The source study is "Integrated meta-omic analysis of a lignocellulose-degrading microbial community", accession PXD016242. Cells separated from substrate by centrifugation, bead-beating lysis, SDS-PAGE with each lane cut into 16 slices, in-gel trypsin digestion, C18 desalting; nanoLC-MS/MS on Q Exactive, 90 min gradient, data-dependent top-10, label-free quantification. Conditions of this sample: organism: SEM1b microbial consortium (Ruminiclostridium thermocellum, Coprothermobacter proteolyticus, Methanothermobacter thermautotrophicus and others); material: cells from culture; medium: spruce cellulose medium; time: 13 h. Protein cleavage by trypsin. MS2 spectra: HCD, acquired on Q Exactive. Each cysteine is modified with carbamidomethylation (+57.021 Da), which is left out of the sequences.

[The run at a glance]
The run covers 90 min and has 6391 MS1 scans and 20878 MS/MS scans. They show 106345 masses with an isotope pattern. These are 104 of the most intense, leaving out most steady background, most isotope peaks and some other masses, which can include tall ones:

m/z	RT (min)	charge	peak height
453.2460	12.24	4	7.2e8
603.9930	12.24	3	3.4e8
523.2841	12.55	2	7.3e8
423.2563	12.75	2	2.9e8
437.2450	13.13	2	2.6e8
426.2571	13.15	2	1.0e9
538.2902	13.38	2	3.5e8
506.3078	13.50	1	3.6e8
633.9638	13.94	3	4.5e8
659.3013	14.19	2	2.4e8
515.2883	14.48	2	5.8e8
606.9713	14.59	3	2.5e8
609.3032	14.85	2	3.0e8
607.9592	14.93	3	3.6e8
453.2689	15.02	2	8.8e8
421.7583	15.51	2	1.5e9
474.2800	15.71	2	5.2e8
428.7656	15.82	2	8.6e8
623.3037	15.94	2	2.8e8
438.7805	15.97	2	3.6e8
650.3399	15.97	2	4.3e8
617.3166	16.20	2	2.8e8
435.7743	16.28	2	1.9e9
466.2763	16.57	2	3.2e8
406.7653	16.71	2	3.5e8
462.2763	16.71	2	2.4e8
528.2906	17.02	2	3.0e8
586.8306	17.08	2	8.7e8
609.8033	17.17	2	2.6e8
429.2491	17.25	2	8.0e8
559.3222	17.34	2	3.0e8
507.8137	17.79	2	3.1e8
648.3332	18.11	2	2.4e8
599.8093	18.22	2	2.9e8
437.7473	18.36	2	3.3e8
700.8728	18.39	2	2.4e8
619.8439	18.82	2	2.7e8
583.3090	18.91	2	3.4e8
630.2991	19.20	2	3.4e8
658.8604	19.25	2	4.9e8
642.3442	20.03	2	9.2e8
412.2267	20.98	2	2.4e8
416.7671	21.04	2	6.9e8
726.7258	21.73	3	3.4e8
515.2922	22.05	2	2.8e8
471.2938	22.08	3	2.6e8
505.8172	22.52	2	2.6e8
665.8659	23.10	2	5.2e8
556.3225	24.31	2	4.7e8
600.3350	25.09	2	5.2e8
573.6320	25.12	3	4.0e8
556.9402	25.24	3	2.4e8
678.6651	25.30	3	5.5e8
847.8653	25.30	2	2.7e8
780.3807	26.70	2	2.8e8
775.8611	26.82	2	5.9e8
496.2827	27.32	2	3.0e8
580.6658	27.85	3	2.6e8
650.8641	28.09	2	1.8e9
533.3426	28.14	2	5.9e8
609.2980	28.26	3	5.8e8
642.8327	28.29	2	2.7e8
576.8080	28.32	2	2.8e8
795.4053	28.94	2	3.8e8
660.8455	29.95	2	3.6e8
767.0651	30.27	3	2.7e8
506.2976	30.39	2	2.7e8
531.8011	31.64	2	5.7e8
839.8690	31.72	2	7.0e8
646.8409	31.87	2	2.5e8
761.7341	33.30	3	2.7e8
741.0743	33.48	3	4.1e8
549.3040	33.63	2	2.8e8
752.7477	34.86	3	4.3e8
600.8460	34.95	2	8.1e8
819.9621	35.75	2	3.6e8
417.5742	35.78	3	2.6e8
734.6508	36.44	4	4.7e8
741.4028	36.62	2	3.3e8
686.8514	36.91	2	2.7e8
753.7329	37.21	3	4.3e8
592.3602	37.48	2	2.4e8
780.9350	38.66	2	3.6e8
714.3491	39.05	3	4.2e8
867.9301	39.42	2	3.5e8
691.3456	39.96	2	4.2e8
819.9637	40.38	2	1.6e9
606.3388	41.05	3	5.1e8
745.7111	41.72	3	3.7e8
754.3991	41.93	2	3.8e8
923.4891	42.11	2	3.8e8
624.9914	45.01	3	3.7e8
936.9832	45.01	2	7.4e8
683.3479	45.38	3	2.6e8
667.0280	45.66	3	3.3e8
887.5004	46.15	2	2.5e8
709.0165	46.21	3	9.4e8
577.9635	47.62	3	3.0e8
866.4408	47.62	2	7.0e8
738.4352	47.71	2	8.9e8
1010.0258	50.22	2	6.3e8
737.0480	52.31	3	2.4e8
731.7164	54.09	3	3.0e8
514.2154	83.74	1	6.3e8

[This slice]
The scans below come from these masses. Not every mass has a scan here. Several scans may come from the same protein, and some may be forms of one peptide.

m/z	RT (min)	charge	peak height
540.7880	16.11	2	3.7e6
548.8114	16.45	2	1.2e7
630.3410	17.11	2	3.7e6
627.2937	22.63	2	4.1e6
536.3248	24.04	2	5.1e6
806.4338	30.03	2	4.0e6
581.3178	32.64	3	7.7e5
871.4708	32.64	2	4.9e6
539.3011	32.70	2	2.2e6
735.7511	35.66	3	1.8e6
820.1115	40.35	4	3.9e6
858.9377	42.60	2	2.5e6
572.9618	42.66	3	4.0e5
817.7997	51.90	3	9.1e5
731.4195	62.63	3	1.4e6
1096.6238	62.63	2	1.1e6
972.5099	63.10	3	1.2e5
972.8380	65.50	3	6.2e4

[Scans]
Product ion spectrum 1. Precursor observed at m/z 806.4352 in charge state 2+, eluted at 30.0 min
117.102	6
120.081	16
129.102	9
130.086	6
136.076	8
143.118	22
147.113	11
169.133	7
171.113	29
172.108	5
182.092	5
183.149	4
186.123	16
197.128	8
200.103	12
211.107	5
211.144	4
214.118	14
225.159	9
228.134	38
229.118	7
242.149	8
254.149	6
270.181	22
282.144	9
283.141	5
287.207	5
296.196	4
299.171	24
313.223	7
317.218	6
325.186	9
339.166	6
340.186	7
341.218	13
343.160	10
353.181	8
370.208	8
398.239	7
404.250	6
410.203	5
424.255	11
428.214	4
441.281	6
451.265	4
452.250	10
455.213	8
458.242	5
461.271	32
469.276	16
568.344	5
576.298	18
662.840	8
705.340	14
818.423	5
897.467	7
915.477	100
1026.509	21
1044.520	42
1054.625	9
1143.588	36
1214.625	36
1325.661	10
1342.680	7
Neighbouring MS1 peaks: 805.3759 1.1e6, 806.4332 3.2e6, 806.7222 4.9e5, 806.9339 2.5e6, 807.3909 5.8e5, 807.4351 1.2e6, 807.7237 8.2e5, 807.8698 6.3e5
Putative IDs:
- GLVQAVEPLEDGSGLK, probability 0.99
Protein: Carboxyl-terminal protease (Cthe_1857, A3DGJ9, Acetivibrio thermocellus)
Fragment assignments: [(129.102, "y1-H2O"), (130.086, "y1-NH3"), (143.118, "a2"), (147.113, "y1"), (171.113, "b2"), (172.108, "int(QA-CO)"), (183.149, "int(PL-CO)"), (200.103, "int(QA)"), (211.107, "int(VE-H2O)"), (211.144, "int(PL)"), (228.134, "int(VQ)"), (229.118, "int(VE)"), (270.181, "b3"), (299.171, "int(VQA)"), (317.218, "y3"), (340.186, "int(EPL)"), (341.218, "int(LVQ)"), (398.239, "b4"), (404.250, "y4"), (428.214, "int(QAVE)"), (441.281, "a5"), (451.265, "b5-H2O"), (452.250, "b5-NH3"), (455.213, "int(PLED)"), (458.242, "y9^2+"), (461.271, "y5"), (469.276, "b5"), (568.344, "b6"), (576.298, "y6"), (662.840, "y13-H2O^2+"), (705.340, "y7"), (818.423, "y8"), (897.467, "y9-H2O"), (915.477, "y9"), (1026.509, "y10-H2O"), (1044.520, "y10"), (1143.588, "y11"), (1214.625, "y12"), (1325.661, "y13-NH3"), (1342.680, "y13")]

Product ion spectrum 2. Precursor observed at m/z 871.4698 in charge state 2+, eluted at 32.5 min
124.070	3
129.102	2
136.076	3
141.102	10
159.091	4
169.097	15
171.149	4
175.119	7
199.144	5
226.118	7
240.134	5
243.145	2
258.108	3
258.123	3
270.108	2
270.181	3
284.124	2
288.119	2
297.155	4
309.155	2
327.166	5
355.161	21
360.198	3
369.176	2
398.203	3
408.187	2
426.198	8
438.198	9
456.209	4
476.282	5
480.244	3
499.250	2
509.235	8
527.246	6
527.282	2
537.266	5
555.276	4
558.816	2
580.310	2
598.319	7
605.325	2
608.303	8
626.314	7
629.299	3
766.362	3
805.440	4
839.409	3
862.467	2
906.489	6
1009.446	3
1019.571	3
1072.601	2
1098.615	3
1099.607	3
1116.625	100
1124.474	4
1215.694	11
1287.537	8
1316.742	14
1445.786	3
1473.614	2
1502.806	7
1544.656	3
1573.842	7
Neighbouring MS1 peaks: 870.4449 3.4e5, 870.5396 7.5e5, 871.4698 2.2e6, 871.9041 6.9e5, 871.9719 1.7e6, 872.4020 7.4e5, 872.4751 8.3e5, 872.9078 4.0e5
Putative IDs:
- APAGETVPLTSIESTLR, probability 0.99
Protein: Alanine--glyoxylate aminotransferase 1 (COPRO5265_1352, B5Y5X4, Coprothermobacter proteolyticus)
Fragment assignments: [(141.102, "a2"), (169.097, "b2"), (175.119, "y1"), (226.118, "int(PAG)"), (240.134, "b3"), (258.108, "int(AGE)"), (270.108, "int(GET-H2O)"), (288.119, "int(GET)"), (297.155, "b4"), (355.161, "int(PAGE)"), (398.203, "a5"), (408.187, "b5-H2O"), (426.198, "b5"), (456.209, "int(PAGET)"), (476.282, "y4"), (499.250, "a6"), (509.235, "b6-H2O"), (527.246, "b6"), (555.276, "int(PAGETV)"), (558.816, "y10^2+"), (598.319, "a7"), (605.325, "y5"), (608.303, "b7-H2O"), (626.314, "b7"), (805.440, "y7"), (862.467, "precursor-H2O^2+"), (906.489, "y8"), (1019.571, "y9"), (1098.615, "y10-H2O"), (1099.607, "y10-NH3"), (1116.625, "y10"), (1215.694, "y11"), (1316.742, "y12"), (1445.786, "y13"), (1502.806, "y14"), (1573.842, "y15")]

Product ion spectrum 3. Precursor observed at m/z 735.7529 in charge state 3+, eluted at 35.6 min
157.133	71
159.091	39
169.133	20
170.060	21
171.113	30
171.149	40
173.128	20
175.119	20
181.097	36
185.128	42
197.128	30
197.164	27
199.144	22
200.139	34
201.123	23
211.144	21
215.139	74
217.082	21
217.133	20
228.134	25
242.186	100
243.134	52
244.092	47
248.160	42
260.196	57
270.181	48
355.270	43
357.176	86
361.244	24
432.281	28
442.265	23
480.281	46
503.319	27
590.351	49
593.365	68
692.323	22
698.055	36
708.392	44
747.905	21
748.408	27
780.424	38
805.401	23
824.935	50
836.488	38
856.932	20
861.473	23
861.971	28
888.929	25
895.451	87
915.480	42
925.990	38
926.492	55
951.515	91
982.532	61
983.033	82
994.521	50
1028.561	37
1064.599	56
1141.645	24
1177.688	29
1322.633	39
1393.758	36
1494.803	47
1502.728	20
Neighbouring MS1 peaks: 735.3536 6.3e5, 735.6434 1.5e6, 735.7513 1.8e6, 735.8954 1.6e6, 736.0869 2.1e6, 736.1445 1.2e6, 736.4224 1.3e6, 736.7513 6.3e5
Putative IDs:
- IKIENITSELIDKDIGYIK, probability 0.99
Protein: Carboxyl-terminal protease (Cthe_1857, A3DGJ9, Acetivibrio thermocellus)
Fragment assignments: [(169.133, "b3-H2O^2+"), (242.186, "b2"), (260.196, "y2"), (355.270, "b3"), (357.176, "int(IEN)"), (480.281, "y4"), (593.365, "y5"), (698.055, "y18^3+"), (708.392, "y6"), (747.905, "y13^2+"), (748.408, "y13^2+ isotope"), (836.488, "y7"), (861.473, "y15^2+"), (861.971, "y15^2+ isotope"), (925.990, "y16^2+"), (926.492, "y16^2+ isotope"), (951.515, "y8"), (982.532, "y17^2+"), (983.033, "y17^2+ isotope"), (1028.561, "b9"), (1064.599, "y9"), (1141.645, "b10"), (1177.688, "y10"), (1393.758, "y12"), (1494.803, "y13")]

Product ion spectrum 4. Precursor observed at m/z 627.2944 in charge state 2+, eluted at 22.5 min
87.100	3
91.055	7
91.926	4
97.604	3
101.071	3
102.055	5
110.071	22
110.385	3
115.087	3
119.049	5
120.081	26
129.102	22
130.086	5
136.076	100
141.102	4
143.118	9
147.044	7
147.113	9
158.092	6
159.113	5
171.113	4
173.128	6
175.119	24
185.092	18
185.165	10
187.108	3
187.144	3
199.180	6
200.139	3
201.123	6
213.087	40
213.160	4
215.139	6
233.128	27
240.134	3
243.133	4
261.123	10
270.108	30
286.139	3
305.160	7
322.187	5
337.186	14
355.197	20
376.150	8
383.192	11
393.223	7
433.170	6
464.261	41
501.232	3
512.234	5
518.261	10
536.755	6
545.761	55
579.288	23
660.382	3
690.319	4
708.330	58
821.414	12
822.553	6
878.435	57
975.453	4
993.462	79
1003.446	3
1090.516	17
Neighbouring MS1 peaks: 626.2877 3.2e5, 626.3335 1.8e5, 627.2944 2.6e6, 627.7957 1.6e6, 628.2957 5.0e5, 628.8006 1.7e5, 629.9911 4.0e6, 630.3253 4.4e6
Putative IDs:
- YPDGIEDAAFR, probability 0.99
Protein: Alanine--glyoxylate aminotransferase 1 (COPRO5265_1352, B5Y5X4, Coprothermobacter proteolyticus)
Fragment assignments: [(102.055, "Imm-E"), (120.081, "Imm-F"), (136.076, "Imm-Y"), (143.118, "int(GI-CO)"), (158.092, "y1-NH3"), (171.113, "int(GI)"), (175.119, "y1"), (185.092, "int(PD-CO)"), (213.087, "int(PD)"), (215.139, "int(IE-CO)"), (233.128, "a2"), (243.133, "int(IE)"), (261.123, "b2"), (270.108, "int(PDG)"), (286.139, "int(DGI)"), (305.160, "y2-NH3"), (322.187, "y2"), (376.150, "b3"), (383.192, "int(PDGI)"), (393.223, "y3"), (433.170, "b4"), (464.261, "y4"), (512.234, "int(PDGIE)"), (536.755, "y10-H2O^2+"), (545.761, "y10^2+"), (579.288, "y5"), (690.319, "y6-H2O"), (708.330, "y6"), (821.414, "y7"), (878.435, "y8"), (975.453, "y9-H2O"), (993.462, "y9"), (1090.516, "y10")]

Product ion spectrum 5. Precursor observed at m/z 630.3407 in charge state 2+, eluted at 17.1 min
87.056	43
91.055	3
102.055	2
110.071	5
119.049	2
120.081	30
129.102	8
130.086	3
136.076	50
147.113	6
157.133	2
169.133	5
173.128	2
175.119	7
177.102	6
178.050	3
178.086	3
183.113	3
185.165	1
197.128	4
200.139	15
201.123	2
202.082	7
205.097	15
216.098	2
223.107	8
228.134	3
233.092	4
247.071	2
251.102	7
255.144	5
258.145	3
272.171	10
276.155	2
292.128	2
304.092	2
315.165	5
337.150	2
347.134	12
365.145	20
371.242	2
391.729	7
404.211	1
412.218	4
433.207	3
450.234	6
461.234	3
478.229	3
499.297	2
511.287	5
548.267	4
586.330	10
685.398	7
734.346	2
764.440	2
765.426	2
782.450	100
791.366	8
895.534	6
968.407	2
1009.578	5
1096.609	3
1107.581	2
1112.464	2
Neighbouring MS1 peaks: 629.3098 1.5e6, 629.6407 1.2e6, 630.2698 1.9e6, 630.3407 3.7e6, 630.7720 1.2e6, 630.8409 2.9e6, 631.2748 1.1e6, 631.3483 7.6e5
Putative IDs:
- YSNLPVSQVPR, probability 0.99
Protein: Carboxyl-terminal protease (Cthe_1857, A3DGJ9, Acetivibrio thermocellus)
Fragment assignments: [(87.056, "Imm-N"), (136.076, "Imm-Y"), (169.133, "int(PV-CO)"), (175.119, "y1"), (197.128, "int(PV)"), (200.139, "int(NL-CO)"), (202.082, "int(SN)"), (216.098, "int(SQ)"), (223.107, "a2"), (228.134, "int(NL)"), (233.092, "b2-H2O"), (251.102, "b2"), (255.144, "y2-NH3"), (272.171, "y2"), (315.165, "int(SNL)"), (337.150, "a3"), (347.134, "b3-H2O"), (365.145, "b3"), (371.242, "y3"), (391.729, "y7^2+"), (412.218, "int(SNLP)"), (450.234, "a4"), (478.229, "b4"), (499.297, "y4"), (511.287, "int(PVSQV)"), (586.330, "y5"), (685.398, "y6"), (764.440, "y7-H2O"), (765.426, "y7-NH3"), (782.450, "y7"), (895.534, "y8"), (1009.578, "y9"), (1096.609, "y10")]

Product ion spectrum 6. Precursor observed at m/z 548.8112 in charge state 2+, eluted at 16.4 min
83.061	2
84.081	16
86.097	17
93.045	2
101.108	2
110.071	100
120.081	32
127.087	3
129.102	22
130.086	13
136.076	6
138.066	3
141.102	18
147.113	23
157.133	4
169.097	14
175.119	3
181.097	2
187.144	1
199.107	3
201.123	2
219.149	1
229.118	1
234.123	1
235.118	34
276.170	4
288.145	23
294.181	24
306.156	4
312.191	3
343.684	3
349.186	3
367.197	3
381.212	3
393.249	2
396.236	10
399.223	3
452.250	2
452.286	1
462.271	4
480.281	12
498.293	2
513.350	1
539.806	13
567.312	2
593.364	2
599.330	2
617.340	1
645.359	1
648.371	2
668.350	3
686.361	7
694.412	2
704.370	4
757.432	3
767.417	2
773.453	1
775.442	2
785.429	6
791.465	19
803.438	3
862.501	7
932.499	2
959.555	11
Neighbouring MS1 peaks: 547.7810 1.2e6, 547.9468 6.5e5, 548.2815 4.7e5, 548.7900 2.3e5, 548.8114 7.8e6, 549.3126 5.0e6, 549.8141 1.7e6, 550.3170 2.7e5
Putative IDs:
- HPAPTLSVFK, probability 0.99
Protein: Alanine--glyoxylate aminotransferase 1 (COPRO5265_1352, B5Y5X4, Coprothermobacter proteolyticus)
Fragment assignments: [(84.081, "Imm-K-NH3"), (86.097, "Imm-L/I"), (101.108, "Imm-K"), (110.071, "Imm-H"), (120.081, "Imm-F"), (129.102, "y1-H2O"), (130.086, "y1-NH3"), (141.102, "int(PA-CO)"), (147.113, "y1"), (169.097, "int(PA)"), (181.097, "int(PT-H2O)"), (199.107, "int(PT)"), (201.123, "int(LS)"), (235.118, "b2"), (276.170, "y2-H2O"), (288.145, "b3-H2O"), (294.181, "y2"), (306.156, "b3"), (312.191, "int(PTL)"), (343.684, "b7-H2O^2+"), (367.197, "int(PAPT)"), (393.249, "y3"), (396.236, "y7^2+"), (399.223, "int(PTLS)"), (462.271, "y4-H2O"), (480.281, "y4"), (498.293, "int(PTLSV)"), (539.806, "precursor-H2O^2+"), (567.312, "int(PAPTLS)"), (593.364, "y5"), (599.330, "b6-H2O"), (617.340, "b6"), (645.359, "int(PTLSVF)"), (686.361, "b7-H2O"), (694.412, "y6"), (704.370, "b7"), (773.453, "y7-H2O"), (775.442, "a8"), (785.429, "b8-H2O"), (791.465, "y7"), (803.438, "b8"), (862.501, "y8"), (932.499, "b9-H2O"), (959.555, "y9")]

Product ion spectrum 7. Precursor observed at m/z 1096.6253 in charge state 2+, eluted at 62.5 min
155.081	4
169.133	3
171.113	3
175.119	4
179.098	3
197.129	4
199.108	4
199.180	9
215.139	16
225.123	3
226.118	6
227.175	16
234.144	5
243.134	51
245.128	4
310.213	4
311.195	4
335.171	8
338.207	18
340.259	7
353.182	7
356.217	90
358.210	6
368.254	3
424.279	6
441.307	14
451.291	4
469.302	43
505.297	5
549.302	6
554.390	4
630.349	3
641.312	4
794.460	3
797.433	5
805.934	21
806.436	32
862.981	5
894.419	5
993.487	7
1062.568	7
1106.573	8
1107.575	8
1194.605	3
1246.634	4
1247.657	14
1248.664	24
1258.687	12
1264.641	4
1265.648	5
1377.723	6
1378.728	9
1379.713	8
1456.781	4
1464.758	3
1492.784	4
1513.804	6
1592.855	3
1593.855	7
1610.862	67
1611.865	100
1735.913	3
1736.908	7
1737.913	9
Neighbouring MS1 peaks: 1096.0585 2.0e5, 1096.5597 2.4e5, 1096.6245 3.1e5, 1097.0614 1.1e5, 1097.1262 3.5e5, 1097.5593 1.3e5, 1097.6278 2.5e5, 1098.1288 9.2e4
Putative IDs:
- ELLLIPGPTPVSEEVLSALSK, probability 0.99
Protein: Alanine--glyoxylate aminotransferase 1 (COPRO5265_1352, B5Y5X4, Coprothermobacter proteolyticus)
Fragment assignments: [(155.081, "int(PG)"), (169.133, "int(PV-CO)"), (171.113, "int(PT-CO)"), (197.129, "int(PV)"), (199.108, "int(PT)"), (199.180, "int(LL-CO)"), (215.139, "a2"), (225.123, "b2-H2O"), (227.175, "int(LL)"), (234.144, "y2"), (243.134, "b2"), (338.207, "b3-H2O"), (340.259, "int(LLL)"), (353.182, "int(PGPT)"), (356.217, "b3"), (441.307, "a4"), (451.291, "b4-H2O"), (469.302, "b4"), (505.297, "y5"), (549.302, "int(PGPTPV)"), (641.312, "int(PVSEEV)"), (805.934, "y16^2+"), (806.436, "y16^2+ isotope"), (1062.568, "y10"), (1258.687, "y12"), (1456.781, "y14"), (1513.804, "y15"), (1592.855, "y16-H2O"), (1610.862, "y16"), (1611.865, "y16 isotope")]

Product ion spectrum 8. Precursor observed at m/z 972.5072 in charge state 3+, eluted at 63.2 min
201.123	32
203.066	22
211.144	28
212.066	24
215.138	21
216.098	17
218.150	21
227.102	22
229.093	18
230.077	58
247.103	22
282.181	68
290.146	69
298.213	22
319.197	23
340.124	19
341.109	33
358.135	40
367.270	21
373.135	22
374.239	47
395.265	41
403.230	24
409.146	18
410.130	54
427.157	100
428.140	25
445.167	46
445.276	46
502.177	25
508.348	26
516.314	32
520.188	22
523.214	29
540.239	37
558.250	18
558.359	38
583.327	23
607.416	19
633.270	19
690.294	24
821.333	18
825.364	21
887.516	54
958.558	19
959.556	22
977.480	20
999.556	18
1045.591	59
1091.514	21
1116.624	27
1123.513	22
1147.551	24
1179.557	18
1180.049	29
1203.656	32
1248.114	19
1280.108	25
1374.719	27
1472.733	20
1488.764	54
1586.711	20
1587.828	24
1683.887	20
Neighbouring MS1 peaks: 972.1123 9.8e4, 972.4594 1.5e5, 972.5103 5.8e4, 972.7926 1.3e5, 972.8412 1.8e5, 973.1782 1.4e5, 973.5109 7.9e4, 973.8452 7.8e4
Putative IDs:
- SDSTELGMPLAILVNGNSASASEILAGAVK, probability 0.98
Protein: Carboxyl-terminal protease (Cthe_1857, A3DGJ9, Acetivibrio thermocellus)
Fragment assignments: [(203.066, "b2"), (282.181, "int(PLA)"), (298.213, "int(LAI)"), (373.135, "b4-H2O"), (374.239, "y4"), (395.265, "int(PLAI)"), (445.276, "y5"), (502.177, "b5-H2O"), (508.348, "int(PLAIL)"), (520.188, "b5"), (558.359, "y6"), (607.416, "int(PLAILV)"), (633.270, "b6"), (690.294, "b7"), (821.333, "b8"), (887.516, "y9"), (958.558, "y10"), (959.556, "y10 isotope"), (999.556, "y21^2+"), (1045.591, "y11"), (1116.624, "y12"), (1203.656, "y13"), (1374.719, "y15"), (1488.764, "y16"), (1587.828, "y17"), (1683.887, "y18-NH3")]

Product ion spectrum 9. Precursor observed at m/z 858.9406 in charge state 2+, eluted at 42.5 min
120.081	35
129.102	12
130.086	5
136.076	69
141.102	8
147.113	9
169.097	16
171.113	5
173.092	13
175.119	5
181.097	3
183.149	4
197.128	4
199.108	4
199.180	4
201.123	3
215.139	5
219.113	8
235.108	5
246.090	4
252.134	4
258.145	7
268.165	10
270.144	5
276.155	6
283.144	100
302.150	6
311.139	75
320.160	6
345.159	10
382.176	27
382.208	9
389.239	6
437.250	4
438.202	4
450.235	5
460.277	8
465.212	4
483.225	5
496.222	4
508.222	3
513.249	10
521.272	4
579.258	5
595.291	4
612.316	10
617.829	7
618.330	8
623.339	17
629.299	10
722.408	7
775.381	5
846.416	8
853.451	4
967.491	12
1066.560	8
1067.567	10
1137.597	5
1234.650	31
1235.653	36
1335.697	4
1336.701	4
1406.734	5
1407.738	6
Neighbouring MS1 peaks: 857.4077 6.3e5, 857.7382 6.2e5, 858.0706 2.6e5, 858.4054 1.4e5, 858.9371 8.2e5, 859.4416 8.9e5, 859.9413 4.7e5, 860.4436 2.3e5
Putative IDs:
- YFATPAVNMVYALEK, probability 0.99
Protein: Alanine--glyoxylate aminotransferase 1 (COPRO5265_1352, B5Y5X4, Coprothermobacter proteolyticus)
Fragment assignments: [(120.081, "Imm-F"), (129.102, "y1-H2O"), (130.086, "y1-NH3"), (136.076, "Imm-Y"), (141.102, "int(PA-CO)"), (147.113, "y1"), (169.097, "int(PA)"), (171.113, "int(AV)"), (173.092, "int(AT)"), (181.097, "int(TP-H2O)"), (199.108, "int(TP)"), (219.113, "int(FA)"), (235.108, "int(YA)"), (246.090, "int(NM)"), (252.134, "int(ATP-H2O)"), (258.145, "y2-H2O"), (268.165, "int(PAV)"), (270.144, "int(ATP)"), (276.155, "y2"), (283.144, "a2"), (302.150, "int(FAT-H2O)"), (311.139, "b2"), (320.160, "int(FAT)"), (345.159, "int(VNM)"), (382.176, "b3"), (382.208, "int(PAVN)"), (389.239, "y3"), (460.277, "y4"), (465.212, "b4-H2O"), (483.225, "b4"), (508.222, "int(NMVY)"), (513.249, "int(PAVNM)"), (612.316, "int(PAVNMV)"), (617.829, "y11^2+"), (618.330, "y11^2+ isotope"), (623.339, "y5"), (722.408, "y6"), (846.416, "b8-H2O"), (853.451, "y7"), (967.491, "y8"), (1066.560, "y9"), (1067.567, "y9 isotope"), (1137.597, "y10"), (1234.650, "y11"), (1235.653, "y11 isotope"), (1335.697, "y12"), (1336.701, "y12 isotope"), (1406.734, "y13"), (1407.738, "y13 isotope")]

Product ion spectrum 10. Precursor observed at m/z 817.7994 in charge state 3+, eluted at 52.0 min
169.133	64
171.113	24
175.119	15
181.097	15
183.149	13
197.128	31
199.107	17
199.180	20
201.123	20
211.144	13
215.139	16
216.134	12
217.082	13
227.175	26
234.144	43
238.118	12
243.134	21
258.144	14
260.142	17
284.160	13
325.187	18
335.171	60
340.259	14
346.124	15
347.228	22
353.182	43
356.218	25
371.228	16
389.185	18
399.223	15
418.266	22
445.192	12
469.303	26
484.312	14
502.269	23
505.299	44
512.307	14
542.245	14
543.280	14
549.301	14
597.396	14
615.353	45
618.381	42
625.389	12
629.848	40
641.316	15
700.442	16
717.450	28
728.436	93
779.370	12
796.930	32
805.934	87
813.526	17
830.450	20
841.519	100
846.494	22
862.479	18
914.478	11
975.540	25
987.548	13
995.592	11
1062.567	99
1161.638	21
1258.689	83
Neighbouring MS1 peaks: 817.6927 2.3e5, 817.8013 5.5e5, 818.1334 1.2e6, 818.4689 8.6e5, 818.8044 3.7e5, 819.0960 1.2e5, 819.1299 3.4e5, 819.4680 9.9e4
Against scan 7, the neutral mass is about 259.14 Da heavier. The peaks in common include that scan's y2, y5, y10, y12 and y16^2+. Moved by the same mass: that scan's b2 to 502.269 (b4 here), b3 to 615.353 (b5 here), b4 to 728.436 (b6 here).
Putative IDs:
- MKELLLIPGPTPVSEEVLSALSK, probability 0.99
Protein: Alanine--glyoxylate aminotransferase 1 (COPRO5265_1352, B5Y5X4, Coprothermobacter proteolyticus)
Fragment assignments: [(169.133, "int(PV-CO)"), (171.113, "int(PT-CO)"), (181.097, "int(PT-H2O)"), (183.149, "int(IP-CO)"), (197.128, "int(PV)"), (199.107, "int(PT)"), (199.180, "int(LL-CO)"), (201.123, "y4-NH3^2+"), (211.144, "int(IP)"), (215.139, "int(EL-CO)"), (216.134, "y2-H2O"), (217.082, "int(SE)"), (227.175, "int(LL)"), (234.144, "y2"), (243.134, "int(EL)"), (258.144, "int(KE)"), (260.142, "b2"), (284.160, "int(PVS)"), (340.259, "int(LLL)"), (346.124, "int(SEE)"), (347.228, "y3"), (353.182, "int(PGPT)"), (356.218, "int(ELL)"), (371.228, "int(KEL)"), (389.185, "b3"), (418.266, "y4"), (445.192, "int(VSEE)"), (469.303, "int(ELLL)"), (484.312, "int(KELL)"), (502.269, "b4"), (505.299, "y5"), (542.245, "int(PVSEE)"), (549.301, "int(PGPTPV)"), (615.353, "b5"), (618.381, "y6"), (629.848, "y12^2+"), (641.316, "int(PVSEEV)"), (700.442, "a6"), (717.450, "y7"), (728.436, "b6"), (796.930, "y16-H2O^2+"), (805.934, "y16^2+"), (813.526, "a7"), (841.519, "b7"), (846.494, "y8"), (862.479, "y17^2+"), (975.540, "y9"), (995.592, "b9"), (1062.567, "y10"), (1161.638, "y11"), (1258.689, "y12")]

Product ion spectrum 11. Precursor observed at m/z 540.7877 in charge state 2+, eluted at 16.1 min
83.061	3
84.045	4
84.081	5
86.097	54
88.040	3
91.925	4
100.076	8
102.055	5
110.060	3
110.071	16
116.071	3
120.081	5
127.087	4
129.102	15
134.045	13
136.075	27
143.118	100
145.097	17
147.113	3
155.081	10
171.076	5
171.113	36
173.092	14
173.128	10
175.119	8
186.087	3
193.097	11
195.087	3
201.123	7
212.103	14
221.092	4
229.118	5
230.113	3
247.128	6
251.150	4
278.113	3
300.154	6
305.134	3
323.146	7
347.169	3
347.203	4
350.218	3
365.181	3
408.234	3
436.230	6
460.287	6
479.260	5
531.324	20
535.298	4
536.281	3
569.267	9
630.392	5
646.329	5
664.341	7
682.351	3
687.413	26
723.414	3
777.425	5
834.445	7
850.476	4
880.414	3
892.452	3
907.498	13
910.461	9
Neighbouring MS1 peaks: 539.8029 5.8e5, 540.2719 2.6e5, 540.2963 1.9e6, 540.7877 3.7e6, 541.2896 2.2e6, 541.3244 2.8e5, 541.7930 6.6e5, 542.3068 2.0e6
Putative IDs:
- AVEVIHGQID, probability 0.99
Protein: Carboxyl-terminal protease (Cthe_1857, A3DGJ9, Acetivibrio thermocellus)
Fragment assignments: [(84.045, "Imm-E-H2O"), (86.097, "Imm-L/I"), (88.040, "Imm-D"), (102.055, "Imm-E"), (110.071, "Imm-H"), (134.045, "y1"), (143.118, "a2"), (171.113, "b2"), (186.087, "int(GQ)"), (195.087, "int(HG)"), (229.118, "y2-H2O"), (247.128, "y2"), (251.150, "int(IH)"), (300.154, "b3"), (323.146, "int(HGQ)"), (350.218, "int(VIH)"), (436.230, "int(IHGQ)"), (479.260, "int(EVIH)"), (569.267, "y5"), (664.341, "y6-H2O"), (682.351, "y6"), (834.445, "b8"), (892.452, "y8-H2O"), (910.461, "y8")]

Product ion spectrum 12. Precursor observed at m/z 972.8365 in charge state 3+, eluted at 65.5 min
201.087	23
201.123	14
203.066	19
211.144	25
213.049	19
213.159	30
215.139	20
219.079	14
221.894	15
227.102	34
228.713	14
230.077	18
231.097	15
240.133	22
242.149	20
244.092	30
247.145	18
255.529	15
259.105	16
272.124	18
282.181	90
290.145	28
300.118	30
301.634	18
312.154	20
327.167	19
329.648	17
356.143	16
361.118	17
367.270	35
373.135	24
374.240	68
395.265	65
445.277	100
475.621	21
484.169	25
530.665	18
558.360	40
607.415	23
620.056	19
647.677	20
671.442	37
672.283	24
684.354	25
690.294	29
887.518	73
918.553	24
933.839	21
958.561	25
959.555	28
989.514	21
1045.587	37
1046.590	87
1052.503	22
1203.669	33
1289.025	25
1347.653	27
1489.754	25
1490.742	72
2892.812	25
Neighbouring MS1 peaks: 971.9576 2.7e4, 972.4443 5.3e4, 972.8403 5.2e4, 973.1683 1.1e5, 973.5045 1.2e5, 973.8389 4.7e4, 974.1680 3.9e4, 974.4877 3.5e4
Relative to scan 8, the neutral mass is about 0.99 Da heavier. Recurring here: scan 8's b2, b7, y4, y5, y6, y9, y10 and y11. Moved by the same mass: scan 8's y16 to 1489.754.
Putative IDs:
- SDSTELGMPLAILVN(+0.98)GNSASASEILAGAVK, probability 0.75
- SDSTELGMPLAILVNGN(+0.98)SASASEILAGAVK, probability 0.10
Protein: Carboxyl-terminal protease (Cthe_1857, A3DGJ9, Acetivibrio thermocellus)
Fragment assignments under the best match: [(203.066, "b2"), (242.149, "int(LAG)"), (259.105, "int(GNS)"), (272.124, "int(VN(+0.98)G)"), (282.181, "int(PLA)"), (373.135, "b4-H2O"), (374.240, "y4"), (395.265, "int(PLAI)"), (445.277, "y5"), (558.360, "y6"), (607.415, "int(PLAILV)"), (671.442, "y7"), (672.283, "b7-H2O"), (690.294, "b7"), (887.518, "y9"), (958.561, "y10"), (1045.587, "y11"), (1489.754, "y16")]

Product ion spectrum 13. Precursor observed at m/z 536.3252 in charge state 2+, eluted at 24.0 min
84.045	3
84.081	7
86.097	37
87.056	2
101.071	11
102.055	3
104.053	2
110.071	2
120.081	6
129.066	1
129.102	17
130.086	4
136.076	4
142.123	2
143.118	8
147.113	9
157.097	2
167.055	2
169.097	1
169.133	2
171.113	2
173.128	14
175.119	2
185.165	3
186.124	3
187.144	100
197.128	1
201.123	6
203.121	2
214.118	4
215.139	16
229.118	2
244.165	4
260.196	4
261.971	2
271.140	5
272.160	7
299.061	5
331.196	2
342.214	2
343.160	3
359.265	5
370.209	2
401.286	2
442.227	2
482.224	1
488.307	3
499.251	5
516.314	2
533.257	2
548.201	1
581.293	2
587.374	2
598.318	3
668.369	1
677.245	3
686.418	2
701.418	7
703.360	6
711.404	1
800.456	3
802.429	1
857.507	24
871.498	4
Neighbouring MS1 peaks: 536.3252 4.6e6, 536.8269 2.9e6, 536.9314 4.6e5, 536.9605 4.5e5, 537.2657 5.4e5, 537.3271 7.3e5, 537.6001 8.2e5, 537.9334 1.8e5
Putative IDs:
- TLGVNVEVLK, probability 0.99
Protein: Alanine--glyoxylate aminotransferase 1 (COPRO5265_1352, B5Y5X4, Coprothermobacter proteolyticus)
Fragment assignments: [(84.045, "Imm-E-H2O"), (84.081, "Imm-K-NH3"), (86.097, "Imm-L/I"), (87.056, "Imm-N"), (102.055, "Imm-E"), (129.102, "y1-H2O"), (130.086, "y1-NH3"), (143.118, "int(LG-CO)"), (147.113, "y1"), (157.097, "int(GV)"), (171.113, "int(LG)"), (186.124, "int(VN-CO)"), (187.144, "a2"), (197.128, "b2-H2O"), (201.123, "int(VE-CO)"), (214.118, "int(VN)"), (215.139, "b2"), (229.118, "int(VE)"), (244.165, "a3"), (260.196, "y2"), (271.140, "int(GVN)"), (272.160, "b3"), (343.160, "int(NVE)"), (359.265, "y3"), (370.209, "int(GVNV)"), (442.227, "int(VNVE)"), (488.307, "y4"), (587.374, "y5"), (701.418, "y6"), (857.507, "y8")]

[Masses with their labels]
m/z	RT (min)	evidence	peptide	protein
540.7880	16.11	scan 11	AVEVIHGQID	Carboxyl-terminal protease (A3DGJ9)
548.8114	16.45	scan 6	HPAPTLSVFK	Alanine--glyoxylate aminotransferase 1 (B5Y5X4)
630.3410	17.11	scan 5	YSNLPVSQVPR	Carboxyl-terminal protease (A3DGJ9)
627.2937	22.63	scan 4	YPDGIEDAAFR	Alanine--glyoxylate aminotransferase 1 (B5Y5X4)
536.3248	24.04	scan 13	TLGVNVEVLK	Alanine--glyoxylate aminotransferase 1 (B5Y5X4)
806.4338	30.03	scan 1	GLVQAVEPLEDGSGLK	Carboxyl-terminal protease (A3DGJ9)
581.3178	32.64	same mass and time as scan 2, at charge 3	APAGETVPLTSIESTLR	Alanine--glyoxylate aminotransferase 1 (B5Y5X4)
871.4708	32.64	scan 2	APAGETVPLTSIESTLR	Alanine--glyoxylate aminotransferase 1 (B5Y5X4)
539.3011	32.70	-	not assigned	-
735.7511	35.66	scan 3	IKIENITSELIDKDIGYIK	Carboxyl-terminal protease (A3DGJ9)
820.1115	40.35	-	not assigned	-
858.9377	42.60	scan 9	YFATPAVNMVYALEK	Alanine--glyoxylate aminotransferase 1 (B5Y5X4)
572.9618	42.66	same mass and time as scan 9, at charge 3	YFATPAVNMVYALEK	Alanine--glyoxylate aminotransferase 1 (B5Y5X4)
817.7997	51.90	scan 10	MKELLLIPGPTPVSEEVLSALSK	Alanine--glyoxylate aminotransferase 1 (B5Y5X4)
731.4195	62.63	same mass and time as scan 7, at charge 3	ELLLIPGPTPVSEEVLSALSK	Alanine--glyoxylate aminotransferase 1 (B5Y5X4)
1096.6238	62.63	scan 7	ELLLIPGPTPVSEEVLSALSK	Alanine--glyoxylate aminotransferase 1 (B5Y5X4)
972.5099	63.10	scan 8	SDSTELGMPLAILVNGNSASASEILAGAVK	Carboxyl-terminal protease (A3DGJ9)
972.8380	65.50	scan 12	SDSTELGMPLAILVN(+0.98)GNSASASEILAGAVK (uncertain)	Carboxyl-terminal protease (A3DGJ9)

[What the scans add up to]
- Scans 1, 3, 5, 8, 11 and 12: 5 peptides of Carboxyl-terminal protease (Cthe_1857, A3DGJ9, Acetivibrio thermocellus). These scans cover residues 222-240, 310-339, 355-370, 401-411 and 420-429 of its 429 residues.
- Scans 2, 4, 6, 7, 9, 10 and 13: 7 peptides of Alanine--glyoxylate aminotransferase 1 (COPRO5265_1352, B5Y5X4, Coprothermobacter proteolyticus). These scans cover residues 1-23, 98-124, 238-252 and 291-311 of its 376 residues.